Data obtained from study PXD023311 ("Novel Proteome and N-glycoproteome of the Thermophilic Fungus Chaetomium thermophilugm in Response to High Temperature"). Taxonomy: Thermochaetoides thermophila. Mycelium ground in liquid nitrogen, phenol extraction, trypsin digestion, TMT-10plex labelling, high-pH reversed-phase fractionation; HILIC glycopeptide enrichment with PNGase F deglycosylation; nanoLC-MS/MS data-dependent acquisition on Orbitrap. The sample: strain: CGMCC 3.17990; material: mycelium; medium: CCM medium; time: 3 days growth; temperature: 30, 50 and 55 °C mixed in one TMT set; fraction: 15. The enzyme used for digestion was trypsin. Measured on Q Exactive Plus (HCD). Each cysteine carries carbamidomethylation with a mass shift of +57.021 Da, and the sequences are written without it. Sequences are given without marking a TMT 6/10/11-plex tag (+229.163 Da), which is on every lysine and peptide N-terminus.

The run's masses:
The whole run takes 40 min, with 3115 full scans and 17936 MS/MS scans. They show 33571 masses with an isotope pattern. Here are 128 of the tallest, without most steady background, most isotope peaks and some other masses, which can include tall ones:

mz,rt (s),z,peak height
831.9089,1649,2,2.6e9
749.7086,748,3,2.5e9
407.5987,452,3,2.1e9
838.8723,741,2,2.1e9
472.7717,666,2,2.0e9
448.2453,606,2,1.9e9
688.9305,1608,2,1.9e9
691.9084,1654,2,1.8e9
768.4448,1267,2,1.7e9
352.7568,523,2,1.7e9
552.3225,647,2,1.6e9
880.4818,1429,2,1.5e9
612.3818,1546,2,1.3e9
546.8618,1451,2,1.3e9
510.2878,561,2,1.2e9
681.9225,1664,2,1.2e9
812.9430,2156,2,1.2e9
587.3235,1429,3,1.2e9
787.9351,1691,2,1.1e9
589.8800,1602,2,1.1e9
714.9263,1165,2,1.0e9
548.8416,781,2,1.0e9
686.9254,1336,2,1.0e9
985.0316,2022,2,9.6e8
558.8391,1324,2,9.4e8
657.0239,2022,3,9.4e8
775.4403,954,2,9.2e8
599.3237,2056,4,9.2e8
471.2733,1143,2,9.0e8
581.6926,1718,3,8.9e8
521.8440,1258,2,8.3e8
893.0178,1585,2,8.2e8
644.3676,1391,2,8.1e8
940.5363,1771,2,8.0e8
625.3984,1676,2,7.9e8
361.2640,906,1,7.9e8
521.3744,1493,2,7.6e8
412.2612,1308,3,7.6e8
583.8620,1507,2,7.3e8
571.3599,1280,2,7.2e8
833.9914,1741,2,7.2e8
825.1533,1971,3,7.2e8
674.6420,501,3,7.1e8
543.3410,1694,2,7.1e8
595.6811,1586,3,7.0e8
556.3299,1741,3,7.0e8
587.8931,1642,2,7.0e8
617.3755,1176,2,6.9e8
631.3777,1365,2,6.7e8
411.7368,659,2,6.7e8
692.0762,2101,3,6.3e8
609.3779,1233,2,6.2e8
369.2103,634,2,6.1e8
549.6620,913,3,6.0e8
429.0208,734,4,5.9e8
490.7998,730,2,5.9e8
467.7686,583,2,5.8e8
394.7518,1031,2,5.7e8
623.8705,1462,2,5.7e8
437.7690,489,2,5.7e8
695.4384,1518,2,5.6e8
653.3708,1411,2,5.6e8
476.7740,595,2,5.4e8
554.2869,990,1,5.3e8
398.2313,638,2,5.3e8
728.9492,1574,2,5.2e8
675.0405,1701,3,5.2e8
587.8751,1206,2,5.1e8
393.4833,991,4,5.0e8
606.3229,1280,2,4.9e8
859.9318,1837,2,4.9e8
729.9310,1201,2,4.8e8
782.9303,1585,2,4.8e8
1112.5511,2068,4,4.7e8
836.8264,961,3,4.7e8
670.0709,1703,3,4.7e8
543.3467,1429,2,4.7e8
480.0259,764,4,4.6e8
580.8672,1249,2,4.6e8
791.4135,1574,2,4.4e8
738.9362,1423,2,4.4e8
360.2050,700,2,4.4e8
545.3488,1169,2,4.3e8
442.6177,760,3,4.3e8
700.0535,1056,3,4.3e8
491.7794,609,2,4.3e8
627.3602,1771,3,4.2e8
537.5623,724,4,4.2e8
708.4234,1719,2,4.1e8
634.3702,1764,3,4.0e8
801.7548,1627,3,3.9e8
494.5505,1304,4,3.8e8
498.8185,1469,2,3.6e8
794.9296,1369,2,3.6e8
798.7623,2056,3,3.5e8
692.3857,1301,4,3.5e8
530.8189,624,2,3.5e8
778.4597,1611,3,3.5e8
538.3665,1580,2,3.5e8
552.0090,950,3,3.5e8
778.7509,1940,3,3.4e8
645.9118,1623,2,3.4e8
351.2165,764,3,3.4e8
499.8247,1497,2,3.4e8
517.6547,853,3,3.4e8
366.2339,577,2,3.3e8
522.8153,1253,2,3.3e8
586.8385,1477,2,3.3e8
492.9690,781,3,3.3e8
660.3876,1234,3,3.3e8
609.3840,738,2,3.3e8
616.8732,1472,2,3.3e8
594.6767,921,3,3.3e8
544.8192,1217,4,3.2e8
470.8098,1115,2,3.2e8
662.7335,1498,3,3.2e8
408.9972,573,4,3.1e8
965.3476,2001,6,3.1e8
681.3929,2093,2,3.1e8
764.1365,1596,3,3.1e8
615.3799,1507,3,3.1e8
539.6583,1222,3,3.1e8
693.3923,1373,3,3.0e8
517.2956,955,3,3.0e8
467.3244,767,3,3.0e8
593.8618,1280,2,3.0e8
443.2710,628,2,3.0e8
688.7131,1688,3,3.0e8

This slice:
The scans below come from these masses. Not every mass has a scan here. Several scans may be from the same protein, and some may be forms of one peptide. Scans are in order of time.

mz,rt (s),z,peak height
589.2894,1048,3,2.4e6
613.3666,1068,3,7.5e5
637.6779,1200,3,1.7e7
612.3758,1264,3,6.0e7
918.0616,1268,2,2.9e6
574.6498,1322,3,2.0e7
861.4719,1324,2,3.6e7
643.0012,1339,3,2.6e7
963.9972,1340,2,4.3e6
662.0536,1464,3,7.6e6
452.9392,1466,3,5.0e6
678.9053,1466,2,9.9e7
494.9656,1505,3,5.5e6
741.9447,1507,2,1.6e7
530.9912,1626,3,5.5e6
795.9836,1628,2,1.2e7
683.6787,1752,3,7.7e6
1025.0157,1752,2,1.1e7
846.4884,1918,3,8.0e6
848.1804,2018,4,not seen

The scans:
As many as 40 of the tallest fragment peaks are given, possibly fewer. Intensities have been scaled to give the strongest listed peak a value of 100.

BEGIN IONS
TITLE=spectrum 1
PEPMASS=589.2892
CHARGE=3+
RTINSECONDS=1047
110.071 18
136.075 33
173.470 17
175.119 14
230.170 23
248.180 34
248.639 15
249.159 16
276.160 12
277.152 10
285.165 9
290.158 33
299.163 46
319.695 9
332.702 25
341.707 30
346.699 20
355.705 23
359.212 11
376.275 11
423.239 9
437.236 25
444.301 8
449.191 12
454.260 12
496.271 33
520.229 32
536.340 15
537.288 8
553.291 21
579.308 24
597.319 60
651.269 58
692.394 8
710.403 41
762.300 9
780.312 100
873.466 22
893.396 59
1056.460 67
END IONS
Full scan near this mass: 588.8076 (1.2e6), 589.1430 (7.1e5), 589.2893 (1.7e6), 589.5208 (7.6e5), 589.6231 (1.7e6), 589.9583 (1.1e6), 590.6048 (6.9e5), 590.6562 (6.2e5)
Candidate peptides: {"EHTIYIEMACNR": "secure"}
Protein: Alpha-mannosidase (CTHT_0067100, G0SGP6, Chaetomium thermophilum)
Labelled peaks:
mz,ion
110.071,imm. H
136.075,imm. Y
175.119,y1
230.170,whole tag
248.639,b2^2
249.159,int. IY-CO
277.152,int. IY
290.158,b3-H2O^2
299.163,b3^2
346.699,b4-H2O^2
355.705,b4^2
359.212,b1
437.236,b5^2
449.191,y3
496.271,b2
520.229,y4
579.308,b3-H2O
597.319,b3
651.269,y5
692.394,b4-H2O
710.403,b4
762.300,y6-H2O
780.312,y6
873.466,b5
893.396,y7
1056.460,y8

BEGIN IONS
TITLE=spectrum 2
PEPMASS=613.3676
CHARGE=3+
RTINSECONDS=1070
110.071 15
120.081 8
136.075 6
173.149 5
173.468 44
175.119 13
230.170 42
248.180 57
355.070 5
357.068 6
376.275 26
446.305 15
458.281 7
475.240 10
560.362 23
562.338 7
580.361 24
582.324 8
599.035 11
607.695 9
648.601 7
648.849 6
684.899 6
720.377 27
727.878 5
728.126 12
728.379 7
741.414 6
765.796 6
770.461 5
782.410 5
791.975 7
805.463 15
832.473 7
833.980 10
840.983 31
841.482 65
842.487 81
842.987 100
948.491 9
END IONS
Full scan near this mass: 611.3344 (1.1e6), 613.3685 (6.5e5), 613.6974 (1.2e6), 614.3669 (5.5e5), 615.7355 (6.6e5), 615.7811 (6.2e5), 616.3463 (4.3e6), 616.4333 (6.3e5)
Candidate peptides: unidentified

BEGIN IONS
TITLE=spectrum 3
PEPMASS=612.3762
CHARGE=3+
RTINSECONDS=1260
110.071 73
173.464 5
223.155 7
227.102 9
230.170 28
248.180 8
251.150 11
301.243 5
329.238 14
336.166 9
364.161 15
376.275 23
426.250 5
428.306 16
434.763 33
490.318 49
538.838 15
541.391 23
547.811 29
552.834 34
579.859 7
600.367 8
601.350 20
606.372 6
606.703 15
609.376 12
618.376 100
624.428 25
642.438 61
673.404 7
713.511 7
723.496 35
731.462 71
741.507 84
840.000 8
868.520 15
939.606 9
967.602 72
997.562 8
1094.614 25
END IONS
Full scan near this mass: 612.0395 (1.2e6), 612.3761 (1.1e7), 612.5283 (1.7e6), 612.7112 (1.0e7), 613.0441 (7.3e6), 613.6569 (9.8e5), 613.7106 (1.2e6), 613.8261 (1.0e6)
Candidate peptides: {"VVLTVPEHLQNK": "secure"}
Protein: Alpha-mannosidase (CTHT_0067100, G0SGP6, Chaetomium thermophilum)
Labelled peaks:
mz,ion
110.071,imm. H
223.155,int. HL-CO
227.102,int. PE
230.170,whole tag
251.150,int. HL
301.243,a1
329.238,b1
364.161,int. PEH
376.275,y1
426.250,y5-NH3^2
428.306,b2
434.763,y5^2
490.318,y2
541.391,b3
547.811,y7^2
552.834,b8^2
600.367,b9-H2O^2
601.350,y3-NH3
606.372,prec-H2O^3
606.703,prec-NH3^3
609.376,b9^2
618.376,y3
624.428,b4-H2O
642.438,b4
673.404,b10^2
713.511,a5
723.496,b5-H2O
731.462,y4
741.507,b5
868.520,y5
939.606,a7
967.602,b7
997.562,y6
1094.614,y7

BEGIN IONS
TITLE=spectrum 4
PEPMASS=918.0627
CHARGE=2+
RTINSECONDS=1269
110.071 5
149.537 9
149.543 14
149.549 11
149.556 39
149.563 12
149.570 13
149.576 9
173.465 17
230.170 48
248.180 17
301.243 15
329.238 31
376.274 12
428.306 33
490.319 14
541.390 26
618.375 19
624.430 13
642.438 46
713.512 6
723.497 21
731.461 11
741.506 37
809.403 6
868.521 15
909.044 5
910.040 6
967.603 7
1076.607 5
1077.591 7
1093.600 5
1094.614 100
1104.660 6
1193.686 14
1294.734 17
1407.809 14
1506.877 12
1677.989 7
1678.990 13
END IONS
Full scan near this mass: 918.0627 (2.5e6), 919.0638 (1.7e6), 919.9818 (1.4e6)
Same neutral mass as scan 3, at another charge and at about the same time. Recurring here: that scan's b5, b7, y1, y2, y3, y4, y5 and y7.
Candidate peptides: {"VVLTVPEHLQNK": "secure"}
Protein: Alpha-mannosidase (CTHT_0067100, G0SGP6, Chaetomium thermophilum)
Labelled peaks:
mz,ion
110.071,imm. H
230.170,whole tag
301.243,a1
329.238,b1
376.274,y1
428.306,b2
490.319,y2
541.390,b3
618.375,y3
624.430,b4-H2O
642.438,b4
713.512,a5
723.497,b5-H2O
731.461,y4
741.506,b5
868.521,y5
967.603,b7
1076.607,y7-H2O
1077.591,y7-NH3
1094.614,y7
1104.660,b8
1193.686,y8
1294.734,y9
1407.809,y10
1506.877,y11

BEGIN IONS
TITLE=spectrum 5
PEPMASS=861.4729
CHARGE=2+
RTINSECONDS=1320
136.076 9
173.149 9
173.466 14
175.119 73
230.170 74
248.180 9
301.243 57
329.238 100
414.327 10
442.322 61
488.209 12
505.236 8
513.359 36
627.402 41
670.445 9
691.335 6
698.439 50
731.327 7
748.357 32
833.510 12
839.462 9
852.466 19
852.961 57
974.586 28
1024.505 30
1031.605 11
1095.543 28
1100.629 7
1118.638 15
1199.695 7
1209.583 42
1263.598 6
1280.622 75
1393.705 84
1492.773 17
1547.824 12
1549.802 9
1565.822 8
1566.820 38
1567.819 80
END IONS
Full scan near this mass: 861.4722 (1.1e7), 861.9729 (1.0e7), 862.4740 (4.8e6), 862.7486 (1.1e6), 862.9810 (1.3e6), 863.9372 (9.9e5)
Candidate peptides: {"VIANAYIGSVNTDR": "secure"}
Protein: Peptide hydrolase (CTHT_0046490, G0S9N1, Chaetomium thermophilum)
Labelled peaks:
mz,ion
136.076,imm. Y
175.119,y1
230.170,whole tag
301.243,a1
329.238,b1
414.327,a2
442.322,b2
488.209,y4-NH3
505.236,y4
513.359,b3
627.402,b4
670.445,a5
691.335,y6
698.439,b5
731.327,y7-NH3
748.357,y7
852.466,prec-H2O^2
852.961,prec-NH3^2
974.586,b7
1024.505,y9
1031.605,b8
1095.543,y10
1100.629,b9-H2O
1118.638,b9
1199.695,b10-H2O
1209.583,y11
1263.598,y12-NH3
1280.622,y12
1393.705,y13
1547.824,b13

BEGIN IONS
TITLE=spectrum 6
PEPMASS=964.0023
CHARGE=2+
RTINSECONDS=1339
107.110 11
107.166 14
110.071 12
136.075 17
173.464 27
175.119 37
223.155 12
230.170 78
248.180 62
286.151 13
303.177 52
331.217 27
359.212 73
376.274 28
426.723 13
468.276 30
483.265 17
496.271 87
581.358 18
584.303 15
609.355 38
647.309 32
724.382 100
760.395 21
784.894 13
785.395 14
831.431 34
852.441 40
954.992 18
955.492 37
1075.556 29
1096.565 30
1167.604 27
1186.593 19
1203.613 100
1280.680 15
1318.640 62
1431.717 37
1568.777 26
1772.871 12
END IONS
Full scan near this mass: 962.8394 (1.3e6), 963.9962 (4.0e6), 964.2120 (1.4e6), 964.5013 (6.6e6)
Candidate peptides: {"EHIDQLMALGASEQR": "secure"}
Protein: DNA damage-inducible protein 1 (CTHT_0029630, G0S8E8, Chaetomium thermophilum)
Labelled peaks:
mz,ion
110.071,imm. H
175.119,y1
230.170,whole tag
286.151,y2-NH3
303.177,y2
331.217,a1
359.212,b1
468.276,a2
496.271,b2
581.358,a3
584.303,b8^2
609.355,b3
647.309,y6
724.382,b4
760.395,y7
784.894,y14^2
785.395,y14^2 iso1
831.431,y8
852.441,b5
954.992,prec-H2O^2
955.492,prec-NH3^2
1075.556,y10
1096.565,b7
1167.604,b8
1186.593,y11-NH3
1203.613,y11
1280.680,b9
1318.640,y12
1431.717,y13
1568.777,y14

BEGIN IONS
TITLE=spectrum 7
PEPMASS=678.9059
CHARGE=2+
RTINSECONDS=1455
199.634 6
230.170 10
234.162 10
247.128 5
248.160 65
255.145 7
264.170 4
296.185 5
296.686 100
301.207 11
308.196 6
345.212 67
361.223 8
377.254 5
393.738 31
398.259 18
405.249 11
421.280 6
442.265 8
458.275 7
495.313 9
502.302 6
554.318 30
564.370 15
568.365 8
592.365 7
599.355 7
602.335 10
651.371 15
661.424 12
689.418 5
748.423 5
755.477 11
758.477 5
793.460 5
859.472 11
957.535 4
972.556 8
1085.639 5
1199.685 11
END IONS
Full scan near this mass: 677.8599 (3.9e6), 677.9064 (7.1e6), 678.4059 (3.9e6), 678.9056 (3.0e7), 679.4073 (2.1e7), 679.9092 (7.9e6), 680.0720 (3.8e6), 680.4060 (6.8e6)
Candidate peptides: {"GISDTVGLLPR": "probable"}
Protein: Alpha-mannosidase (CTHT_0067100, G0SGP6, Chaetomium thermophilum)
Labelled peaks:
mz,ion
230.170,whole tag
255.145,y2-NH3
602.335,b4
755.477,y7
859.472,b7
957.535,y9
972.556,b8
1085.639,b9

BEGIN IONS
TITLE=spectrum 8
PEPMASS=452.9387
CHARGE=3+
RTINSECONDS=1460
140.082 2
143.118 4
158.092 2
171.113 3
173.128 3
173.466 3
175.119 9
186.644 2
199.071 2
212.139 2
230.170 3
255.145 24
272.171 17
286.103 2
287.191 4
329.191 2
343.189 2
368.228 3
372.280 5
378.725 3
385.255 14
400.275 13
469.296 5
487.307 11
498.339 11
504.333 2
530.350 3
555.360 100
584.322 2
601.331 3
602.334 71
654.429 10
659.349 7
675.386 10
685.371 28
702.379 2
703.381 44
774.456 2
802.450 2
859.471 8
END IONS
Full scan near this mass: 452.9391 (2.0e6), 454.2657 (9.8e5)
Candidate peptides: {"GISDTVGLLPR": "secure"}
Protein: Alpha-mannosidase (CTHT_0067100, G0SGP6, Chaetomium thermophilum)
Labelled peaks:
mz,ion
143.118,int. GL-CO
158.092,y1-NH3
171.113,int. GL
175.119,y1
230.170,whole tag
255.145,y2-NH3
272.171,y2
287.191,b1
368.228,y3-NH3
372.280,a2
385.255,y3
400.275,b2
469.296,b3-H2O
487.307,b3
498.339,y4
555.360,y5
584.322,b4-H2O
602.334,b4
654.429,y6
675.386,a5
685.371,b5-H2O
703.381,b5
774.456,a6
802.450,b6
859.471,b7

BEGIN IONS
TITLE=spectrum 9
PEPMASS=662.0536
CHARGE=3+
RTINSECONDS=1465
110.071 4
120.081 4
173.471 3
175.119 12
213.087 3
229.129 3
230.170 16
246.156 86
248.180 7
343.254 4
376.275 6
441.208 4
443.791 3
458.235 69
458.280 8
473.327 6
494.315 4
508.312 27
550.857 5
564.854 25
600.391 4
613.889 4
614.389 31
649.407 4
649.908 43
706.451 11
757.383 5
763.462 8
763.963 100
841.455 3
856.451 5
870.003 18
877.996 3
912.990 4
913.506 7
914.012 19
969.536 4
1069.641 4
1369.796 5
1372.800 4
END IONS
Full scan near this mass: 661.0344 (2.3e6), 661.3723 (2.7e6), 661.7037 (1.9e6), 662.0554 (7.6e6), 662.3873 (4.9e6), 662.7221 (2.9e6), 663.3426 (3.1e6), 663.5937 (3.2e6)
Candidate peptides: {"LDKAEIVAIDPDAR": "secure"}
Protein: Alpha-mannosidase (CTHT_0067100, G0SGP6, Chaetomium thermophilum)
Labelled peaks:
mz,ion
175.119,y1
213.087,int. DP
229.129,y2-NH3
230.170,whole tag
246.156,y2
343.254,b1
441.208,y4-NH3
443.791,b4^2
458.235,y4
458.280,b2
508.312,b5^2
564.854,b6^2
614.389,b7^2
649.908,b8^2
706.451,b9^2
757.383,y7
763.963,b10^2
856.451,y8
870.003,b12^2
969.536,y9

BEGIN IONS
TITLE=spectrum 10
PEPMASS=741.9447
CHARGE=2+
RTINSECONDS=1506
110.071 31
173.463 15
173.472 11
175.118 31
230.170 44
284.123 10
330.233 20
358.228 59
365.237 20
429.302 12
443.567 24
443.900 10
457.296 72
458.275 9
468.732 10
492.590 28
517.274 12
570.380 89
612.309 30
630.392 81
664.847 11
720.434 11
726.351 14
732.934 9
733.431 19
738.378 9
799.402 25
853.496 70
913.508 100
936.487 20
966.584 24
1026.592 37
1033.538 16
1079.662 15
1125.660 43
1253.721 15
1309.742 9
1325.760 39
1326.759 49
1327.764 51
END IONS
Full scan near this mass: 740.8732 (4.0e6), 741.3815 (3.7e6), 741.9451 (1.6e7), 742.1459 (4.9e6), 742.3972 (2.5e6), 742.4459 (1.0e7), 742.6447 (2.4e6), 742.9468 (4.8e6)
Candidate peptides: {"QVIPADILTQR": "secure"}
Protein: Glycine cleavage system P protein (CTHT_0010930, G0S0R1, Chaetomium thermophilum)
Labelled peaks:
mz,ion
175.118,y1
230.170,whole tag
284.123,int. PAD
330.233,a1
358.228,b1
429.302,a2
457.296,b2
570.380,b3
630.392,y5
732.934,prec-H2O^2
733.431,prec-NH3^2
853.496,b6
913.508,y8
966.584,b7
1026.592,y9
1079.662,b8
1125.660,y10

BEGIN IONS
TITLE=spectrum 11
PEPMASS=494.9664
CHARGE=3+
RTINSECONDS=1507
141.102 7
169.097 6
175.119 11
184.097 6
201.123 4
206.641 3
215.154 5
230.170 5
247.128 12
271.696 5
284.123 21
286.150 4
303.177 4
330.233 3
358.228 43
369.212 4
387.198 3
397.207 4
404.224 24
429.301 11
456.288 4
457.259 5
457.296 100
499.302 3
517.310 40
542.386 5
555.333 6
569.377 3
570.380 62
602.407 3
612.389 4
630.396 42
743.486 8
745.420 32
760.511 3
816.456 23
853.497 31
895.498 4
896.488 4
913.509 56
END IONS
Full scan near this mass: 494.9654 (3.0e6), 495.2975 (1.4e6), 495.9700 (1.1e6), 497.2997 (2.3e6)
Same neutral mass as scan 10, in a different charge state and at about the same time. Shared peaks include scan 10's b1, b2, b3, b6, y1, y5 and y8.
Candidate peptides: {"QVIPADILTQR": "secure"}
Protein: Glycine cleavage system P protein (CTHT_0010930, G0S0R1, Chaetomium thermophilum)
Labelled peaks:
mz,ion
141.102,int. PA-CO
169.097,int. PA
175.119,y1
230.170,whole tag
284.123,int. PAD
286.150,y2-NH3
303.177,y2
330.233,a1
358.228,b1
387.198,y3-NH3
397.207,int. IPAD
404.224,y3
429.301,a2
457.259,y8^2
457.296,b2
499.302,y4-H2O
517.310,y4
542.386,a3
570.380,b3
630.396,y5
745.420,y6
816.456,y7
853.497,b6
895.498,y8-H2O
896.488,y8-NH3
913.509,y8

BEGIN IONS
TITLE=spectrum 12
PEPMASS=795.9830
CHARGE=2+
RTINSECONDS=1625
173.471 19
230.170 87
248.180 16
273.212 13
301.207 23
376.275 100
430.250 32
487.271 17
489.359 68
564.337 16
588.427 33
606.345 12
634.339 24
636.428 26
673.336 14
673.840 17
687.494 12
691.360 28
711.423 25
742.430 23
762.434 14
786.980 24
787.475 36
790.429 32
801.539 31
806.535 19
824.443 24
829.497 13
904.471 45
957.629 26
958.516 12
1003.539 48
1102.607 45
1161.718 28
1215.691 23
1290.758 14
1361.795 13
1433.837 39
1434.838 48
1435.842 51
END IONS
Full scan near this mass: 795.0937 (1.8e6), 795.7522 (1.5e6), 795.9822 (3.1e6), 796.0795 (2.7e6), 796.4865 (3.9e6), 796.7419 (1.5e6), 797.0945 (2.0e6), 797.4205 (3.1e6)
Candidate peptides: {"AEGFGVNVVLK": "secure"}
Protein: Glycine cleavage system P protein (CTHT_0010930, G0S0R1, Chaetomium thermophilum)
Labelled peaks:
mz,ion
230.170,whole tag
273.212,a1
301.207,b1
376.275,y1
430.250,b2
487.271,b3
489.359,y2
588.427,y3
606.345,a4
634.339,b4
687.494,y4
691.360,b5
762.434,a6
786.980,prec-H2O^2
787.475,prec-NH3^2
790.429,b6
801.539,y5
904.471,b7
957.629,y7
1003.539,b8
1102.607,b9
1161.718,y9
1215.691,b10
1290.758,y10

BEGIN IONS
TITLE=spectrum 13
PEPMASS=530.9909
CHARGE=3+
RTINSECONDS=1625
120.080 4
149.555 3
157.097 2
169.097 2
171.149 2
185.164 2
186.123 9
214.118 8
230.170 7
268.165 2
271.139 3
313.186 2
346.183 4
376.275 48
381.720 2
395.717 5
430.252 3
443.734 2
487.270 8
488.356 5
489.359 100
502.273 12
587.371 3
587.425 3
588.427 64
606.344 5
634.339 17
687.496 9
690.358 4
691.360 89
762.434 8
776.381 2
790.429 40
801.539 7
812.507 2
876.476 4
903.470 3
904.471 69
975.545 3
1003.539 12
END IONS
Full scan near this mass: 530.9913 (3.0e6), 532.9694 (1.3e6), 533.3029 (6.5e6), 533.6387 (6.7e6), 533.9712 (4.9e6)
The same neutral mass as scan 12, in a different charge state and at about the same time. Recurring here: scan 12's b6, b7, b8, y1, y2, y3, y4 and y5.
Candidate peptides: {"AEGFGVNVVLK": "secure"}
Protein: Glycine cleavage system P protein (CTHT_0010930, G0S0R1, Chaetomium thermophilum)
Labelled peaks:
mz,ion
120.080,imm. F
157.097,int. GV
186.123,int. VN-CO
214.118,int. VN
230.170,whole tag
271.139,int. GVN
313.186,int. VNV
376.275,y1
430.252,b2
487.270,b3
489.359,y2
588.427,y3
606.344,a4
634.339,b4
687.496,y4
691.360,b5
762.434,a6
790.429,b6
801.539,y5
876.476,a7
904.471,b7
975.545,a8
1003.539,b8

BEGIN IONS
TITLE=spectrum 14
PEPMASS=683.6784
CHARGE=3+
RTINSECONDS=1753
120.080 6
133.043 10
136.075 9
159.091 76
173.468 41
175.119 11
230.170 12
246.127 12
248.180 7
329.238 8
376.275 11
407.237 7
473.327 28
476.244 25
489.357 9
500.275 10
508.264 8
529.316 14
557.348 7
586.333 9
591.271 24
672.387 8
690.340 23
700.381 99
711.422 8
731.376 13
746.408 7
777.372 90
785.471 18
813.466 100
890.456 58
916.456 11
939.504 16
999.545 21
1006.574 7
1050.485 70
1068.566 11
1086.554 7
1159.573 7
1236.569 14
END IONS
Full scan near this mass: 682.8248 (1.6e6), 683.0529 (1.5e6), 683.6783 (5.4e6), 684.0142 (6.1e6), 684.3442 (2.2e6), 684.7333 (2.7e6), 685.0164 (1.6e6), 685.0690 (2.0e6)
Candidate peptides: {"VAEGNLWCISVDEATR": "secure"}
Protein: Glycine cleavage system P protein (CTHT_0010930, G0S0R1, Chaetomium thermophilum)
Labelled peaks:
mz,ion
133.043,imm. C(cam)
159.091,imm. W
175.119,y1
230.170,whole tag
329.238,b1
476.244,y4
529.316,b3
586.333,b4
591.271,y5
672.387,a5
690.340,y6
700.381,b5
777.372,y7
785.471,a6
813.466,b6
890.456,y8
999.545,b7
1050.485,y9
1159.573,b8
1236.569,y10

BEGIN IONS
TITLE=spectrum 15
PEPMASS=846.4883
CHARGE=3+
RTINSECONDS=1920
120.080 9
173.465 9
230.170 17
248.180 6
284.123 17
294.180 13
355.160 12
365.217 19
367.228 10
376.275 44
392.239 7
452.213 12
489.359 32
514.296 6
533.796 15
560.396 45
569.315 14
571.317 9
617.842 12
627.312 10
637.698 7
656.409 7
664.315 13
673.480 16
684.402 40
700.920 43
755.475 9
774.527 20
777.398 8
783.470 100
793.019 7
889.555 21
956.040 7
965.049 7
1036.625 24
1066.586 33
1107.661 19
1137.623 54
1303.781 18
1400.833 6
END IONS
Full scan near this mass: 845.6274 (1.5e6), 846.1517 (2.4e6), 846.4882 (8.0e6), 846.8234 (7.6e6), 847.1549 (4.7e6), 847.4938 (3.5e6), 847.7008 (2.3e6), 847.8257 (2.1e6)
Candidate peptides: {"HFGLVPADAPPVAFDTLAIK": "secure"}
Protein: Glycine cleavage system P protein (CTHT_0010930, G0S0R1, Chaetomium thermophilum)
Labelled peaks:
mz,ion
120.080,imm. F
230.170,whole tag
284.123,int. PAD
294.180,int. PPV
355.160,int. PADA
365.217,int. APPV
367.228,b1
376.275,y1
392.239,b5^2
452.213,int. PADAP
489.359,y2
514.296,b2
533.796,b8^2
560.396,y3
569.315,b9^2
571.317,b3
617.842,b10^2
627.312,int. PPVAFD
656.409,a4
673.480,y4
684.402,b4
700.920,y11^2
755.475,a5
774.527,y5
783.470,b5
889.555,y6
1036.625,y7
1066.586,b8
1107.661,y8
1137.623,b9
1303.781,y10
1400.833,y11

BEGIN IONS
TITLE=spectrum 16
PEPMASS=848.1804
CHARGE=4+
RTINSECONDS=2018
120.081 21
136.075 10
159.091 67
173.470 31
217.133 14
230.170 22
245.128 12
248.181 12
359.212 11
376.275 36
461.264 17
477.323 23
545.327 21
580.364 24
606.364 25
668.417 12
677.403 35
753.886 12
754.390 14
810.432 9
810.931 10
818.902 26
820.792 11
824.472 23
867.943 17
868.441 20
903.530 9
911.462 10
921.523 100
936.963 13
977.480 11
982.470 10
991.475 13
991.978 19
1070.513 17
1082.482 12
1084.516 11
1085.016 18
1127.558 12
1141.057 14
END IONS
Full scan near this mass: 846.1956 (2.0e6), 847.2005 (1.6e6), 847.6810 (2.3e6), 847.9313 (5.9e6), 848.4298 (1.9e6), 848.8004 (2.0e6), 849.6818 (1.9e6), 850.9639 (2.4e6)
Candidate peptides: {"EPLVYAIGHCHIDSCWLWPFAETK picked at isotope +2": "secure"}
Protein: Alpha-mannosidase (CTHT_0067100, G0SGP6, Chaetomium thermophilum)
Labelled peaks:
mz,ion
120.081,imm. F
136.075,imm. Y
159.091,imm. W
217.133,int. PF-CO
230.170,whole tag
245.128,int. PF
359.212,b1
376.275,y1
461.264,y6^2
477.323,y2
606.364,y3
668.417,b4
677.403,y4
753.886,b11^2
754.390,b11^2 iso1
810.432,b12^2
810.931,b12^2 iso1
818.902,y11-NH3^2
824.472,y5
867.943,b13^2
868.441,b13^2 iso1
911.462,b14^2
921.523,y6
982.470,b15-H2O^2
991.475,b15^2
991.978,b15^2 iso1
1084.516,b16^2
1085.016,b16^2 iso1
1141.057,b17^2

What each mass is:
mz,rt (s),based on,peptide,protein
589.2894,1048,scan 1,EHTIYIEMACNR,Alpha-mannosidase (G0SGP6)
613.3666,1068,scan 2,no label,-
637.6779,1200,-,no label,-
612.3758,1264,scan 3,VVLTVPEHLQNK,Alpha-mannosidase (G0SGP6)
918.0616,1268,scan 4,VVLTVPEHLQNK,Alpha-mannosidase (G0SGP6)
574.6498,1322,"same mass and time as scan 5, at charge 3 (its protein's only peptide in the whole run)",VIANAYIGSVNTDR,Peptide hydrolase (G0S9N1) (rests on one peptide)
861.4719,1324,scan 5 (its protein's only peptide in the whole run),VIANAYIGSVNTDR,Peptide hydrolase (G0S9N1) (rests on one peptide)
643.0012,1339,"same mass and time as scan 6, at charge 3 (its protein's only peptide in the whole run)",EHIDQLMALGASEQR,DNA damage-inducible protein 1 (G0S8E8) (rests on one peptide)
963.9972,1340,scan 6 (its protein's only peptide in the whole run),EHIDQLMALGASEQR,DNA damage-inducible protein 1 (G0S8E8) (rests on one peptide)
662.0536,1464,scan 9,LDKAEIVAIDPDAR,Alpha-mannosidase (G0SGP6)
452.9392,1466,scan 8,GISDTVGLLPR,Alpha-mannosidase (G0SGP6)
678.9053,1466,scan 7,GISDTVGLLPR,Alpha-mannosidase (G0SGP6)
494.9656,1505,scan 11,QVIPADILTQR,Glycine cleavage system P protein (G0S0R1)
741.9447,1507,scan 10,QVIPADILTQR,Glycine cleavage system P protein (G0S0R1)
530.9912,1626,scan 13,AEGFGVNVVLK,Glycine cleavage system P protein (G0S0R1)
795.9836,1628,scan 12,AEGFGVNVVLK,Glycine cleavage system P protein (G0S0R1)
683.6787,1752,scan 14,VAEGNLWCISVDEATR,Glycine cleavage system P protein (G0S0R1)
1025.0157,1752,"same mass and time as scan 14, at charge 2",VAEGNLWCISVDEATR,Glycine cleavage system P protein (G0S0R1)
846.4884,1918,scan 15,HFGLVPADAPPVAFDTLAIK,Glycine cleavage system P protein (G0S0R1)
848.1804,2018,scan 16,EPLVYAIGHCHIDSCWLWPFAETK picked at isotope +2,Alpha-mannosidase (G0SGP6)

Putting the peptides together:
- Scans 1, 3, 4, 7, 8, 9 and 16: 5 peptides of Alpha-mannosidase (CTHT_0067100, G0SGP6, Chaetomium thermophilum). These scans cover residues 108-119, 165-176, 198-211, 282-305 and 513-523 of its 1079 residues.
- Scans 10, 11, 12, 13, 14 and 15: 4 peptides of Glycine cleavage system P protein (CTHT_0010930, G0S0R1, Chaetomium thermophilum). These scans cover residues 112-122, 277-287, 469-488 and 511-526 of its 1079 residues.